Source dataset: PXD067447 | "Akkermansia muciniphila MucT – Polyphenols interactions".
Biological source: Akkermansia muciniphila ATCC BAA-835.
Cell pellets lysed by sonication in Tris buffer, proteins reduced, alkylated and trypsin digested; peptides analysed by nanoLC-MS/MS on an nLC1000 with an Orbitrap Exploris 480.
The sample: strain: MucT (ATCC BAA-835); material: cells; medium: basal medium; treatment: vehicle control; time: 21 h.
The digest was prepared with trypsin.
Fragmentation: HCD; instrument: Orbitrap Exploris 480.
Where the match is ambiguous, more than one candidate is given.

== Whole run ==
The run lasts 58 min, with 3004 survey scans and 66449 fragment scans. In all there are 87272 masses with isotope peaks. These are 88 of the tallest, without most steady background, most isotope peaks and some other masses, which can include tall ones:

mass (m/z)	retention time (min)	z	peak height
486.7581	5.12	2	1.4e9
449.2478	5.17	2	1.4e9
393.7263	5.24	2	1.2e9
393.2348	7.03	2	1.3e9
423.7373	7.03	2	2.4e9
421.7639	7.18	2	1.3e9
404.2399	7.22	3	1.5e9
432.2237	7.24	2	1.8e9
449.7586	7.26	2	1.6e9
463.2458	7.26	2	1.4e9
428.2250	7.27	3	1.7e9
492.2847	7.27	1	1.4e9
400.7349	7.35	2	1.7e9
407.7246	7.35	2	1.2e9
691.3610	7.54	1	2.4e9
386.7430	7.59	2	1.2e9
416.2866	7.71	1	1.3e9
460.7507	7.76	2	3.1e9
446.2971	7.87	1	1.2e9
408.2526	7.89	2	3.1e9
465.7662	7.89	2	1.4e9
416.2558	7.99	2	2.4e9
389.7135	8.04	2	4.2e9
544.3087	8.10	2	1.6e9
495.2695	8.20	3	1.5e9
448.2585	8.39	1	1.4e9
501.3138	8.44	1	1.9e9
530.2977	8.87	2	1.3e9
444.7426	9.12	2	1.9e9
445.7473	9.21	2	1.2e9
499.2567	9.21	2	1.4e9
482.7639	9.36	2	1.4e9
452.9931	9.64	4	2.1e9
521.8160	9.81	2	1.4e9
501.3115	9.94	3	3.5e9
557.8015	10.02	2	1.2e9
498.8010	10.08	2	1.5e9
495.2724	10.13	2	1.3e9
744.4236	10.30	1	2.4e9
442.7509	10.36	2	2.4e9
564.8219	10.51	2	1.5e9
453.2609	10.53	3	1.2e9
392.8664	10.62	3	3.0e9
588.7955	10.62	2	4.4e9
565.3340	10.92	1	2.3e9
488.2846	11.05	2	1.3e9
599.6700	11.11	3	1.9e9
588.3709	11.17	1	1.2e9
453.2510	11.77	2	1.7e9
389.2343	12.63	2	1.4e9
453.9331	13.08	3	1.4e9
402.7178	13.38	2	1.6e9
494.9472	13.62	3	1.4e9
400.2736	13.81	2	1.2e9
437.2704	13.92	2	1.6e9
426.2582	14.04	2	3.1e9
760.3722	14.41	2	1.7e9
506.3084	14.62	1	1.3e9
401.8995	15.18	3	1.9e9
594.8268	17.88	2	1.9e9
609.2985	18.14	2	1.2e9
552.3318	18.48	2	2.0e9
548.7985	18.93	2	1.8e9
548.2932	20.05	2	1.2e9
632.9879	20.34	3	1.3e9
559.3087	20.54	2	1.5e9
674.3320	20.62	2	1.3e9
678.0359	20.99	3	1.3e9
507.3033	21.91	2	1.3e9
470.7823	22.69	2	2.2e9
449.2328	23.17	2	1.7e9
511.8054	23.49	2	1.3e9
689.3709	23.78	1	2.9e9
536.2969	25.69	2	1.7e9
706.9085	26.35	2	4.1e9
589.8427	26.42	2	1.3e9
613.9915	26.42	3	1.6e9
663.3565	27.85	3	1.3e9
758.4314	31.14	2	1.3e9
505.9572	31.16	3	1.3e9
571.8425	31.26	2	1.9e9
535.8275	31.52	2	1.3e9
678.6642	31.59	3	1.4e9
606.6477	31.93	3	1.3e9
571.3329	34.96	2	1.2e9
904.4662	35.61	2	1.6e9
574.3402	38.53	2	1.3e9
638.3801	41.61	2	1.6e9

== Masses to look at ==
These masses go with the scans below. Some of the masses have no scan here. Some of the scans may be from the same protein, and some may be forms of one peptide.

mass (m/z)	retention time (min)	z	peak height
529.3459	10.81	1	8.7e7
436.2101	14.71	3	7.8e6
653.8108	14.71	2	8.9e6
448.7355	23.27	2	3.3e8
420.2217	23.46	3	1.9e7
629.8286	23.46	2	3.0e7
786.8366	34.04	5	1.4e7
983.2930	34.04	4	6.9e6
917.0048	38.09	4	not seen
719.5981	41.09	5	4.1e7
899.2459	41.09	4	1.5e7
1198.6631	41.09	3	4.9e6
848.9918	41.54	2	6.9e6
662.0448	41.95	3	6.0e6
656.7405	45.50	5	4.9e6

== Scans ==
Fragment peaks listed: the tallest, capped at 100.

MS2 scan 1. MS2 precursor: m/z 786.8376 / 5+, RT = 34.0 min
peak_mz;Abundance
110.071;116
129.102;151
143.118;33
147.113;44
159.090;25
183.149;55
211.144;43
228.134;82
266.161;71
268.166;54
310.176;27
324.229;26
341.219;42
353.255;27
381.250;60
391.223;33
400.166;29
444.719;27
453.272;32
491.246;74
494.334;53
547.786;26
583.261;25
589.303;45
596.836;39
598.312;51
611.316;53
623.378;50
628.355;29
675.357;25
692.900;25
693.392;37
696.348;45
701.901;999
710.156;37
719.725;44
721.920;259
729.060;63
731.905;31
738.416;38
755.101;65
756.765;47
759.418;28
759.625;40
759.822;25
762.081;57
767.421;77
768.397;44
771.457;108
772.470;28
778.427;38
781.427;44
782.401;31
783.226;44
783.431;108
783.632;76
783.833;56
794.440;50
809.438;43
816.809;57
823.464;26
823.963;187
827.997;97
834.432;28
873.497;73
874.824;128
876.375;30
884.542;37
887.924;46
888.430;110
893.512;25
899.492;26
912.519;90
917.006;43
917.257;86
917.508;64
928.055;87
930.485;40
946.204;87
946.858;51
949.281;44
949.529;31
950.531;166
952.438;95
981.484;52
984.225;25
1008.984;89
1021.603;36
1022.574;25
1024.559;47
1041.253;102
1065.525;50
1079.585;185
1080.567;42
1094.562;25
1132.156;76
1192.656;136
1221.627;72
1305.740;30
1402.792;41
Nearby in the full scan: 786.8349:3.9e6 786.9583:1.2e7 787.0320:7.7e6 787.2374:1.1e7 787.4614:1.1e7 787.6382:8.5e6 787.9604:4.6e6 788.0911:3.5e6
Fragment annotation: 110.07 immonium H; 129.10 y1-H2O; 147.11 y1; 266.16 b2; 324.23 internal-PIL; 381.25 internal-PILG; 491.25 b9^2; 547.79 b10^2; 583.26 b5; 589.30 b11-H2O^2; 598.31 b11^2; 611.32 y12^2; 628.36 y18^3; 675.36 y13^2; 696.35 b6; 729.06 b20^3; 731.91 y14^2; 755.10 y22^3; 762.08 b21^3; 767.42 y15^2; 783.23 p-H2O^5; 783.43 p-NH3^5; 783.63 p-NH3^5 iso1; 783.83 p-NH3^5 iso2; 809.44 b7; 816.81 y24^3; 823.46 b23^3; 823.96 y16^2; 834.43 b15^2; 873.50 y17^2; 874.82 y25^3; 912.52 y26^3; 930.49 y9; 946.20 y27^3; 981.48 b9; 1024.56 b19^2; 1041.25 y30^3; 1094.56 b10; 1132.16 y22^2; 1221.63 y12
ID: HKAMDLIGDLTLC(+71.04)GKPILGHVIAIKPGHGPNTELTAK
Confidence: 0.85

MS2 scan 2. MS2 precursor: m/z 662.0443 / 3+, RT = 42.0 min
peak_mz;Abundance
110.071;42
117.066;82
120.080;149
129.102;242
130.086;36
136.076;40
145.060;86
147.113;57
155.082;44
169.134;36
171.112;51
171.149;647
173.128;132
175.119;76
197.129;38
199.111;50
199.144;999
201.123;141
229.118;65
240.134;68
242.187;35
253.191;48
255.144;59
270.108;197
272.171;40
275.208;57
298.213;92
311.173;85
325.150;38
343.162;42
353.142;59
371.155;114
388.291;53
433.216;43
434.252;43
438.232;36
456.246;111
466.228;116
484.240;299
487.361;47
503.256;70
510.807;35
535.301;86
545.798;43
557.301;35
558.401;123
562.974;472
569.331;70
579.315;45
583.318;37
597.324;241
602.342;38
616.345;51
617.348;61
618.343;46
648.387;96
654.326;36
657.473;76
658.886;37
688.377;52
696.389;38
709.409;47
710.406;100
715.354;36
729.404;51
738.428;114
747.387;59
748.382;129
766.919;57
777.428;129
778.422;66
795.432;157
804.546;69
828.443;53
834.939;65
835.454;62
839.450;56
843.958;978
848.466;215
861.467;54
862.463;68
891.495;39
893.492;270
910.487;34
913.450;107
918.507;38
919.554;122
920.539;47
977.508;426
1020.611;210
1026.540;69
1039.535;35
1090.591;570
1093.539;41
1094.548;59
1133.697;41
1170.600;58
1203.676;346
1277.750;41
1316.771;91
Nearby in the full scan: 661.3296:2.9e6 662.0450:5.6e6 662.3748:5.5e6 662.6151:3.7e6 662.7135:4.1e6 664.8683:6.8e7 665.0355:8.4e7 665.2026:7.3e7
Fragment annotation: 155.08 internal-PG; 169.13 internal-VP-CO; 171.15 a2; 175.12 y1; 197.13 internal-VP; 199.14 b2; 270.11 internal-PGD; 298.21 b3; 371.16 internal-PGDT; 434.25 y3; 484.24 internal-PGDTL; 535.30 y4; 545.80 y9^2; 562.97 y15^3; 597.32 internal-PGDTLI; 602.34 y10^2; 648.39 y5; 658.89 y11^2; 709.41 y12^2; 766.92 y13^2; 777.43 y6; 795.43 y14^2; 843.96 y15^2; 848.47 y7; 893.49 y16^2; 977.51 y8; 1090.59 y9; 1203.68 y10; 1316.77 y11
ID: VVVPGDTLIIEAELTKMR
Confidence: 0.99

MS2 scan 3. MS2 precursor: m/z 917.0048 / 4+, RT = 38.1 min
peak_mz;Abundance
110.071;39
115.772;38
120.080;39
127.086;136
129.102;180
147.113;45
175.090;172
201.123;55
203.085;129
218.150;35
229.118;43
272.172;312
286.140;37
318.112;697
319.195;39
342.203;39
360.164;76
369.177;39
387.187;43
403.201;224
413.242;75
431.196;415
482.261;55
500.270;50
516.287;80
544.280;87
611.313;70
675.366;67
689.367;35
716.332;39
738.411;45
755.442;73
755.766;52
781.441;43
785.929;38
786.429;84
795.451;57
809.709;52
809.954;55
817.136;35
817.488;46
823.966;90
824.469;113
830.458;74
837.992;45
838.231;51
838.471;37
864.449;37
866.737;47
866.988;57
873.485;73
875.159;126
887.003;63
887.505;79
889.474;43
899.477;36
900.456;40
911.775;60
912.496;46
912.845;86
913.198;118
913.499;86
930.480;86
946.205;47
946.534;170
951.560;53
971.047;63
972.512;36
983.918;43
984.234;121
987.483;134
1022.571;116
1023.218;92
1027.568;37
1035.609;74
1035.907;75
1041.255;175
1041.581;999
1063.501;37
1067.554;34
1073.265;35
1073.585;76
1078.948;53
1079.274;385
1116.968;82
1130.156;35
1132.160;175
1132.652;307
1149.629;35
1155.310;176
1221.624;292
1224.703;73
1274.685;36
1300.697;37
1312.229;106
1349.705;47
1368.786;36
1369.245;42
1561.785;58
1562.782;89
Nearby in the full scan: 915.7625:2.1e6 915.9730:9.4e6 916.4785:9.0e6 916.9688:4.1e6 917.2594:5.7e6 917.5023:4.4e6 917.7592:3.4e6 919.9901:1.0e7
Compared with scan 1, the neutral mass is about 265.16 Da lighter. Recurring here: scan 1's y12, y12^2, y13^2, y16^2, y17^2, y22^2, y27^3 and y30^3. Moved by the same mass: scan 1's b6 to 431.20 (b4 here), b7 to 544.28 (b5 here), b9 to 716.33 (b7 here).
Fragment annotation: 110.07 immonium H; 129.10 y1-H2O; 147.11 y1; 175.09 a2; 201.12 y2-NH3; 203.09 b2; 218.15 y2; 286.14 internal-IGD; 318.11 b3; 319.20 y3; 342.20 internal-DLI; 387.19 internal-GDLT; 403.20 a4; 431.20 b4; 516.29 a5; 544.28 b5; 611.31 y12^2; 675.37 y13^2; 716.33 b7; 823.97 y16^2; 824.47 y16^2 iso1; 873.49 y17^2; 912.50 b26^3; 930.48 y9; 946.21 y27^3; 1041.26 y30^3; 1067.55 y10; 1078.95 y31^3; 1132.16 y22^2; 1132.65 y22^2 iso1; 1149.63 b22-H2O^2; 1221.62 y12; 1224.70 y24^2; 1349.71 y13
ID: AMDLIGDLTLC(+71.04)GKPILGHVIAIKPGHGPNTELTAK
Confidence: 0.65

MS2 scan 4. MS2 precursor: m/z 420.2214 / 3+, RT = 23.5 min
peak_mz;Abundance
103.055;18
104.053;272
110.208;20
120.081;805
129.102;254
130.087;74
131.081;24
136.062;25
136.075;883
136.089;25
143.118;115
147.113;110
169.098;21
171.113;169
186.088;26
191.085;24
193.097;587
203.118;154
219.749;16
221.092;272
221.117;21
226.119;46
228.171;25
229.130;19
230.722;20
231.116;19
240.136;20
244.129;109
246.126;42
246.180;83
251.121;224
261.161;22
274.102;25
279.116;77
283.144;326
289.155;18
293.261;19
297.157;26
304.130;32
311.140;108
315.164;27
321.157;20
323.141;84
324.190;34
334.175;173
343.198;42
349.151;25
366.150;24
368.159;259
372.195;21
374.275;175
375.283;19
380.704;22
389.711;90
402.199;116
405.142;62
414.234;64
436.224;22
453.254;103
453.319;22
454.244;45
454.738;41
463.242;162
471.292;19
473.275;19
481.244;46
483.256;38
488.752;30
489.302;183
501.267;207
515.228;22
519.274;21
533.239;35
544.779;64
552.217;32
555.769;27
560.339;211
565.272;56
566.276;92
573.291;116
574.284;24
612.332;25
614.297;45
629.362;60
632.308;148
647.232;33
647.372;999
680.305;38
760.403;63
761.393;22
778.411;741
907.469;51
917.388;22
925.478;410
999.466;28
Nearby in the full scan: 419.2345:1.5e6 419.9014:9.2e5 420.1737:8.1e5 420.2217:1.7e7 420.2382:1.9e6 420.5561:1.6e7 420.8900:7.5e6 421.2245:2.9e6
Fragment annotation: 104.05 immonium M; 120.08 immonium F; 129.10 y1-H2O; 130.09 y1-NH3; 136.08 immonium Y; 143.12 a2; 147.11 y1; 171.11 b2; 193.10 internal-GY-CO; 221.09 internal-GY; 228.17 y2-H2O; 244.13 internal-DK; 246.18 y2; 251.12 internal-FM-CO; 274.10 internal-SAD; 279.12 internal-FM; 283.14 internal-YF-CO; 311.14 internal-YF; 315.16 internal-ADK; 324.19 y6^2; 334.18 b3; 343.20 internal-DKV; 366.15 internal-FMS; 368.16 internal-GYF; 374.28 y3; 380.70 y7-H2O^2; 389.71 y7^2; 402.20 internal-SADK; 405.14 internal-MSAD; 414.23 internal-ADKV; 463.24 y8^2; 471.29 y4-H2O; 481.24 b4; 489.30 y4; 544.78 y9^2; 560.34 y5; 573.29 y10^2; 629.36 y6-H2O; 647.37 y6; 760.40 y7-H2O; 778.41 y7; 907.47 y8-H2O; 925.48 y8
ID: LGYFMSADKVK
Confidence: 0.99

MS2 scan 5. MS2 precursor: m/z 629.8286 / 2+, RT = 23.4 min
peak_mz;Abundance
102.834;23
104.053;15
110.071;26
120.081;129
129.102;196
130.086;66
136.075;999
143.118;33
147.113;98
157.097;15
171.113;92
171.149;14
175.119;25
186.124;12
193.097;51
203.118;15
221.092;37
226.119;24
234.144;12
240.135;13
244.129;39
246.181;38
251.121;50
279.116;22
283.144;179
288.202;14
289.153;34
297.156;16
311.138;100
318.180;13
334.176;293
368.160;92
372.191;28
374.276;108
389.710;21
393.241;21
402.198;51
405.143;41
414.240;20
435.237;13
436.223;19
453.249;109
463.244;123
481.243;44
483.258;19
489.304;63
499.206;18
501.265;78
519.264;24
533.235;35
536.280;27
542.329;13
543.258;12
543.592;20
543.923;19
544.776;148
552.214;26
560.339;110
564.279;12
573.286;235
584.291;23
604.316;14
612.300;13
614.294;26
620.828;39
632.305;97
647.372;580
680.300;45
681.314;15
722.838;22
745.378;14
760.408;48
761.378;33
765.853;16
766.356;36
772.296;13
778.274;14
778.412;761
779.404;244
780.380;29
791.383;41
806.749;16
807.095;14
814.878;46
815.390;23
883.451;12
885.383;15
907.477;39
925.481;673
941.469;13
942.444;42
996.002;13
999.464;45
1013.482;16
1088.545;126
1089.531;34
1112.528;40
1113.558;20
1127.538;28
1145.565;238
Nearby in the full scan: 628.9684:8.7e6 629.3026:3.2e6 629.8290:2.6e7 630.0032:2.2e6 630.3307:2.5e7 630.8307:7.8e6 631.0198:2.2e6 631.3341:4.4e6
The same neutral mass as scan 4, in a different charge state and at about the same time. The peaks in common include scan 4's y5, y6, y7, y7^2, y8, y8^2, y9^2 and y10^2.
Fragment annotation: 104.05 immonium M; 120.08 immonium F; 129.10 y1-H2O; 130.09 y1-NH3; 136.08 immonium Y; 143.12 a2; 147.11 y1; 171.11 b2; 193.10 internal-GY-CO; 221.09 internal-GY; 244.13 internal-DK; 246.18 y2; 251.12 internal-FM-CO; 279.12 internal-FM; 283.14 internal-YF-CO; 311.14 internal-YF; 334.18 b3; 368.16 internal-GYF; 374.28 y3; 389.71 y7^2; 402.20 internal-SADK; 405.14 internal-MSAD; 453.25 a4; 463.24 y8^2; 481.24 b4; 489.30 y4; 542.33 y5-H2O; 544.78 y9^2; 560.34 y5; 564.28 y10-H2O^2; 573.29 y10^2; 620.83 p-H2O^2; 647.37 y6; 760.41 y7-H2O; 778.41 y7; 885.38 b8; 907.48 y8-H2O; 925.48 y8; 1013.48 b9; 1088.55 y9; 1145.57 y10
ID: LGYFMSADKVK
Confidence: 0.99

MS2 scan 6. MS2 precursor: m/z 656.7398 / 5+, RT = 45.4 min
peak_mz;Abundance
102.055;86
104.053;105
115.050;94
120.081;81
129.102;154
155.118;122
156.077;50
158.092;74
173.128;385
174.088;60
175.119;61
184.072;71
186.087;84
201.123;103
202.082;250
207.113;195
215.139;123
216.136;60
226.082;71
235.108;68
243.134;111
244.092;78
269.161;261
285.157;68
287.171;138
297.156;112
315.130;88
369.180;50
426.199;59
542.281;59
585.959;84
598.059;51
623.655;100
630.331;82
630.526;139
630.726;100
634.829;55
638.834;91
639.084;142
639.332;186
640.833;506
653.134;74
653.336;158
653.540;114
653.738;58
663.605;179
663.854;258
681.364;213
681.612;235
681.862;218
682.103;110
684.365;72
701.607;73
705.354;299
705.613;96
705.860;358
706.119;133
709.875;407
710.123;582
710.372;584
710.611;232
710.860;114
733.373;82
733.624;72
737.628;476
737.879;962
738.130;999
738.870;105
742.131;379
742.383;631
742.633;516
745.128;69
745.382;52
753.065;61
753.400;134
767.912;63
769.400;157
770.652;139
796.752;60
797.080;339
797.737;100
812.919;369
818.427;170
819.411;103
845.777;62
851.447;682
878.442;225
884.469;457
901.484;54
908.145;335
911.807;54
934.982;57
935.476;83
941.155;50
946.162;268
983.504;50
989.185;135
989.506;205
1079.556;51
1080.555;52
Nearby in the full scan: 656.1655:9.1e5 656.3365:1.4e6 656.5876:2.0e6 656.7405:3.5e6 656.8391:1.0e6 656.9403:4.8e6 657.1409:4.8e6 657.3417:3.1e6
Fragment annotation: 102.06 immonium E; 104.05 immonium M; 115.05 b2; 120.08 immonium F; 158.09 y1-NH3; 174.09 a3; 175.12 y1; 184.07 b3-H2O; 202.08 b3; 285.16 internal-NAV; 297.16 b4-H2O; 315.13 internal-ENA; 426.20 b5-H2O; 542.28 y13^3; 585.96 y14^3; 623.66 y15^3; 640.83 y10^2; 653.13 p-H2O^5; 653.34 p-NH3^5; 653.54 p-NH3^5 iso1; 653.74 p-NH3^5 iso2; 705.35 y11^2; 705.86 y11^2 iso1; 769.40 y12^2; 812.92 y13^2; 818.43 y20^3; 819.41 b16-H2O^2; 851.45 y21^3; 878.44 y14^2; 884.47 y22^3; 908.15 y23^3; 934.98 y15^2; 935.48 y15^2 iso1; 946.16 y24^3; 989.19 y25^3
ID: GGSLENAVVIRGEELMSKEPMRFINEFAR
Confidence: 0.99

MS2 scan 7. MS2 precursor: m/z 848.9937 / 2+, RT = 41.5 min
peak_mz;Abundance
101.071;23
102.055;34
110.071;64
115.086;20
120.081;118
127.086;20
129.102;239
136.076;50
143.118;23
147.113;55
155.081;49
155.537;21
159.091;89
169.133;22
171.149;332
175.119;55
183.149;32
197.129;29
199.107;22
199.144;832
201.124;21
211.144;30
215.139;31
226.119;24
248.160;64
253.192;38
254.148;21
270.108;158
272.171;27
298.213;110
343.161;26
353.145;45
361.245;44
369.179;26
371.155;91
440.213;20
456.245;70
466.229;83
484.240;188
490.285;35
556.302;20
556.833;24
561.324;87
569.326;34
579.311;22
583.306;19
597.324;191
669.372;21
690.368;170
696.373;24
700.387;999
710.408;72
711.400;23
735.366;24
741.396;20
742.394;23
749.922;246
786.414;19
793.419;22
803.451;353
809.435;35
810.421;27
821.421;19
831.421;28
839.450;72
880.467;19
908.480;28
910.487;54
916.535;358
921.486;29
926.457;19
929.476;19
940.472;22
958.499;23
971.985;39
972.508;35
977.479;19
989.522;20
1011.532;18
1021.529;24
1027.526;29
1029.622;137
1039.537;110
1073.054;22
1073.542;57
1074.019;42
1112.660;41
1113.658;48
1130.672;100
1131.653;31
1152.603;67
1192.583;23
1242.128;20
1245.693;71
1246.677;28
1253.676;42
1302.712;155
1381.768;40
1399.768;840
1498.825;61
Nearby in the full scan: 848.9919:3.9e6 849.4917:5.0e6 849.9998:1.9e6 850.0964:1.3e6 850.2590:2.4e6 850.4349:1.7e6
Against scan 2, the neutral mass is about 287.14 Da lighter. The peaks in common include scan 2's b2 and b3. Shifted by that mass: that scan's y3 to 147.11 (y1 here), y4 to 248.16 (y2 here), y5 to 361.25 (y3 here), y6 to 490.29 (y4 here), y7 to 561.32 (y5 here).
Fragment annotation: 102.06 immonium E; 127.09 internal-PG-CO; 129.10 y1-H2O; 147.11 y1; 155.08 internal-PG; 169.13 internal-VP-CO; 171.15 a2; 197.13 internal-VP; 199.14 b2; 215.14 internal-TL; 248.16 y2; 254.15 internal-VPG; 270.11 internal-PGD; 298.21 b3; 361.25 y3; 369.18 internal-VPGD; 371.16 internal-PGDT; 484.24 internal-PGDTL; 490.29 y4; 556.83 y10-H2O^2; 561.32 y5; 597.32 internal-PGDTLI; 690.37 y6; 700.39 y13^2; 749.92 y14^2; 803.45 y7; 916.54 y8; 1029.62 y9; 1112.66 y10-H2O; 1113.66 y10-H2O iso1; 1130.67 y10; 1245.69 y11; 1302.71 y12; 1381.77 y13-H2O; 1399.77 y13; 1498.83 y14
ID: VVVPGDTLIIEAELTK
Confidence: 0.99

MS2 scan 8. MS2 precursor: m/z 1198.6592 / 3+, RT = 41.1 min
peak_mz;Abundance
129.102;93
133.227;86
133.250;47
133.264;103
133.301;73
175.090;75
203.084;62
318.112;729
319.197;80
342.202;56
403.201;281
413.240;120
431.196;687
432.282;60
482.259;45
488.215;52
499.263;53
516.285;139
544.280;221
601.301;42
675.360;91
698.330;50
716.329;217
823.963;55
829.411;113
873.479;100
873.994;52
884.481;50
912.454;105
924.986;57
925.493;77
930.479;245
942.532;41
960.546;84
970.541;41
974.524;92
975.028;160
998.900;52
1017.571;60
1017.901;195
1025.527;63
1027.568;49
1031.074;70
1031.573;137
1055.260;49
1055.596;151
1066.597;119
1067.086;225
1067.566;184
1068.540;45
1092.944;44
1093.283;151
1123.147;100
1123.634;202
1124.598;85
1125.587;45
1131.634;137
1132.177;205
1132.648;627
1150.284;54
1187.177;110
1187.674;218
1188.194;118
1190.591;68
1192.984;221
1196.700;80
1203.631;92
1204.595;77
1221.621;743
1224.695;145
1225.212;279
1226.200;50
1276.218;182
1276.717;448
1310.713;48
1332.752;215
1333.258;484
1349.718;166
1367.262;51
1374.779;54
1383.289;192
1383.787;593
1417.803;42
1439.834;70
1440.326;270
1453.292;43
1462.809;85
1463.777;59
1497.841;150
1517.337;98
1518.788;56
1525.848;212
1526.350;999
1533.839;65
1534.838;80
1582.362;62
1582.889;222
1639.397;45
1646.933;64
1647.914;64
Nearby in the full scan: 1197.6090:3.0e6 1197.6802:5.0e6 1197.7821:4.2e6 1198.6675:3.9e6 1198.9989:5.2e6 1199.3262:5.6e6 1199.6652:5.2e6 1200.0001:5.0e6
Against scan 1, this peptide measures about 336.20 Da lighter. The peaks in common include scan 1's y12, y13^2 and y16^2.
Fragment annotation: 129.10 y1-H2O; 175.09 a2; 203.08 b2; 318.11 b3; 319.20 y3; 342.20 internal-DLI; 403.20 a4; 431.20 b4; 432.28 y4; 516.29 a5; 544.28 b5; 601.30 b6; 675.36 y13^2; 698.33 b7-H2O; 716.33 b7; 823.96 y16^2; 829.41 b8; 873.48 y8; 912.45 b9-H2O; 924.99 b18^2; 925.49 b18^2 iso1; 930.48 b9; 970.54 y19^2; 974.52 b19^2; 975.03 b19^2 iso1; 1025.53 b10-H2O; 1031.07 b20^2; 1031.57 b20^2 iso1; 1066.60 b21^2; 1067.57 y10; 1123.15 b22^2; 1123.63 y22-NH3^2; 1187.18 b23^2; 1187.67 y23-NH3^2; 1192.98 p-NH3^3; 1203.63 y12-H2O; 1204.60 y12-NH3; 1221.62 y12; 1224.70 y24^2; 1276.22 y25^2; 1276.72 y25^2 iso1; 1332.75 b26^2; 1333.26 b26^2 iso1; 1349.72 y13; 1374.78 y27-NH3^2; 1383.29 y27^2; 1383.79 y27^2 iso1; 1439.83 y28^2; 1462.81 y14; 1517.34 b30^2; 1525.85 y30^2; 1533.84 y15; 1534.84 y15 iso1; 1582.36 y31^2; 1646.93 y16
ID: AMDLIGDLTLCGKPILGHVIAIKPGHGPNTELTAK
Confidence: 0.99

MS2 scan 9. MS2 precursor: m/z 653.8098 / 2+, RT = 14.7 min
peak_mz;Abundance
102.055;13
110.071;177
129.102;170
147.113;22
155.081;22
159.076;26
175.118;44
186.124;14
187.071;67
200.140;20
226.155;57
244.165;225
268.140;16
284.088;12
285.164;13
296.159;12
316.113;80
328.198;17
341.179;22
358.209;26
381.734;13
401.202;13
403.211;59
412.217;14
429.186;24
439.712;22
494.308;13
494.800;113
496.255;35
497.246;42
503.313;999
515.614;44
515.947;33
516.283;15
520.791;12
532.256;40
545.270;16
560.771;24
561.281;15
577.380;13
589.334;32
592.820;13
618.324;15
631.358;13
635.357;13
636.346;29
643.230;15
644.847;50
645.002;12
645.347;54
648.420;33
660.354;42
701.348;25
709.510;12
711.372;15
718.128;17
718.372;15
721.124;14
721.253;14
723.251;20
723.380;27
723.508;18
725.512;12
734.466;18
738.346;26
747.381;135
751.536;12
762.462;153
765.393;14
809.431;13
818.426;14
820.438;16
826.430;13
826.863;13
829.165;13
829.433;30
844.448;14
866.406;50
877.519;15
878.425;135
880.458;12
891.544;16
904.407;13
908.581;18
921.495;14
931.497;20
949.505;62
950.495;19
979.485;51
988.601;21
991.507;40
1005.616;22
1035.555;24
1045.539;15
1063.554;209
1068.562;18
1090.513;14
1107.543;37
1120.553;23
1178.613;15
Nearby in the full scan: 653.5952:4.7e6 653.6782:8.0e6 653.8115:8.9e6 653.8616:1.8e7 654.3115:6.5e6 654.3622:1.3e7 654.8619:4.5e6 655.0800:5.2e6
Fragment annotation: 102.06 immonium E; 159.08 a2; 175.12 y1; 187.07 b2; 316.11 b3; 403.21 y3; 439.71 y7^2; 496.26 y8^2; 532.26 y4; 560.77 y9^2; 660.35 y5; 747.38 y6; 878.43 y7; 904.41 b8; 991.51 y8; 1120.55 y9
ID: GEELMSKEPMR
Confidence: 0.99
Probable co-eluting peptide: EGDPPRLIANPK [z=2] - 147.11 y1; 244.17 y2; 358.21 y3; 765.39 b7; 949.51 b9; 1005.62 y9; 1063.55 b10

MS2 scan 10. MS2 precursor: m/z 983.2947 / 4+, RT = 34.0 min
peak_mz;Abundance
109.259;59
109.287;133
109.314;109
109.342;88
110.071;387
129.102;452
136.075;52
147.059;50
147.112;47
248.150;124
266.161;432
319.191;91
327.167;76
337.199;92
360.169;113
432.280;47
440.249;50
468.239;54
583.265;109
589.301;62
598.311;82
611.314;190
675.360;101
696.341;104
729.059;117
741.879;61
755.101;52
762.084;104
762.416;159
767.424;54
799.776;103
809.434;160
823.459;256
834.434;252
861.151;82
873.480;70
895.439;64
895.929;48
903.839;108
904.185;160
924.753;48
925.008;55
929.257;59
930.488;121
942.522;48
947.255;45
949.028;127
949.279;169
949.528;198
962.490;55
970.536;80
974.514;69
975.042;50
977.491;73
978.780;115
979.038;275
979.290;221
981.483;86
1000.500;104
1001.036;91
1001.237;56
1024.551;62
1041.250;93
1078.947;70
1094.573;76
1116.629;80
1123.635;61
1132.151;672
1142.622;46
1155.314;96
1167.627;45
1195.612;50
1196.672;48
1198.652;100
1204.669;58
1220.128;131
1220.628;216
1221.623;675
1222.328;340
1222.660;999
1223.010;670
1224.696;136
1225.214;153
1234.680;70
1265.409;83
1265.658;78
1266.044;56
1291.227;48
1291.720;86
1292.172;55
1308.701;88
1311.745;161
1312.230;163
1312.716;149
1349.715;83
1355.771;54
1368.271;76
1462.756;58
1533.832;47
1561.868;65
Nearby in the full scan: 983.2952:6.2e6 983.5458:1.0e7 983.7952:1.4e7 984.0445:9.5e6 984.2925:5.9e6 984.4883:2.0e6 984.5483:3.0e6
Same neutral mass as scan 1, in a different charge state and at about the same time. Shared peaks include that scan's y9, y12, y12^2, y13^2, y15^2, y22^2, y22^3 and y30^3.
Fragment annotation: 110.07 immonium H; 129.10 y1-H2O; 147.11 y1; 248.15 b2-H2O; 266.16 b2; 319.19 y3; 337.20 b3; 360.17 internal-C(+71.04)GK; 432.28 y4; 468.24 b4; 583.27 b5; 589.30 b11-H2O^2; 598.31 b11^2; 611.31 y12^2; 675.36 y13^2; 696.34 b6; 729.06 b20^3; 741.88 b13^2; 755.10 y22^3; 762.08 b21^3; 762.42 b21^3 iso1; 767.42 y15^2; 799.78 b22^3; 809.43 b7; 823.46 b23^3; 834.43 b15^2; 861.15 b24^3; 873.48 y8; 903.84 b25^3; 930.49 y9; 949.03 y36^4; 949.28 y36^4 iso1; 949.53 y36^4 iso2; 970.54 y19^2; 978.78 p-H2O^4; 979.04 p-NH3^4; 979.29 p-NH3^4 iso1; 981.48 b9; 1024.55 b19^2; 1041.25 y30^3; 1078.95 y31^3; 1094.57 b10; 1116.63 y32^3; 1123.64 y22-NH3^2; 1132.15 y22^2; 1142.62 b21^2; 1167.63 a11; 1195.61 b11; 1198.65 y34^3; 1204.67 b34^3; 1221.62 y12; 1222.33 y35^3; 1222.66 y35^3 iso1; 1224.70 y24^2; 1234.68 b23^2; 1291.23 b24^2; 1291.72 b24^2 iso1; 1308.70 b12; 1311.75 y25^2; 1349.72 y13; 1368.27 y26^2; 1533.83 y15
ID: HKAMDLIGDLTLC(+71.04)GKPILGHVIAIKPGHGPNTELTAK
Confidence: 0.90

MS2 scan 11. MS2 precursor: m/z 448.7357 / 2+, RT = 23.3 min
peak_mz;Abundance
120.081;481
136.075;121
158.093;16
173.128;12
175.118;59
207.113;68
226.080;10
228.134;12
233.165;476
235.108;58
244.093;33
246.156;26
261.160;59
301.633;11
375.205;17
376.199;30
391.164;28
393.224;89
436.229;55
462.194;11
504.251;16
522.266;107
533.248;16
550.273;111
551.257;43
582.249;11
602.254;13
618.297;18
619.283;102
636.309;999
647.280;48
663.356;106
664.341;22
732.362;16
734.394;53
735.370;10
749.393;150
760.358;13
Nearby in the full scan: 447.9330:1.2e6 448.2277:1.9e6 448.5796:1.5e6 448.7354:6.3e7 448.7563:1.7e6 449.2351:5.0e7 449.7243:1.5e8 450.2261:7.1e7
Fragment annotation: 120.08 immonium F; 158.09 y1-NH3; 175.12 y1; 226.08 internal-NE-H2O; 228.13 internal-IN; 233.17 a2; 244.09 internal-NE; 246.16 y2; 261.16 b2; 375.21 b3; 376.20 y3-NH3; 393.22 y3; 522.27 y4; 618.30 y5-H2O; 619.28 y5-NH3; 636.31 y5; 732.36 y6-NH3; 749.39 y6
ID: FINEFAR
Confidence: 0.99
Probable co-eluting peptide: YAINGFGR [z=2] - 235.11 b2; 436.23 y4; 550.27 y5; 663.36 y6; 734.39 y7

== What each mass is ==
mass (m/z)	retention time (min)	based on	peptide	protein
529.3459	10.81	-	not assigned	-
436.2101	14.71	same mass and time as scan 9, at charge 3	GEELMSKEPMR	lpxC
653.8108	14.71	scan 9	GEELMSKEPMR	lpxC
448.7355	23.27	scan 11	FINEFAR	lpxC
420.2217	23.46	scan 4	LGYFMSADKVK	lpxC
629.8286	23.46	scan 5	LGYFMSADKVK	lpxC
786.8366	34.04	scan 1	HKAMDLIGDLTLC(+71.04)GKPILGHVIAIKPGHGPNTELTAK	lpxC
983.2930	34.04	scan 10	HKAMDLIGDLTLC(+71.04)GKPILGHVIAIKPGHGPNTELTAK	lpxC
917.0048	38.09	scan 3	AMDLIGDLTLC(+71.04)GKPILGHVIAIKPGHGPNTELTAK (uncertain)	lpxC, if the peptide is right
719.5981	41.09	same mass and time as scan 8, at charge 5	AMDLIGDLTLCGKPILGHVIAIKPGHGPNTELTAK	lpxC
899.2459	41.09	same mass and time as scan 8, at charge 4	AMDLIGDLTLCGKPILGHVIAIKPGHGPNTELTAK	lpxC
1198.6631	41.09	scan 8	AMDLIGDLTLCGKPILGHVIAIKPGHGPNTELTAK	lpxC
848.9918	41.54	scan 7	VVVPGDTLIIEAELTK	lpxC
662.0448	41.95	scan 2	VVVPGDTLIIEAELTKMR	lpxC
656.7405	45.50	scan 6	GGSLENAVVIRGEELMSKEPMRFINEFAR	lpxC

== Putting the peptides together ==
- Scans 1, 2, 4, 5, 6, 7, 8, 9, 10 and 11: 8 peptides of Multifunctional fusion protein (lpxC, B2UNL5). These scans cover residues 208-273, 378-388 and 392-409 of its 438 residues. Scan 3 may belong here too.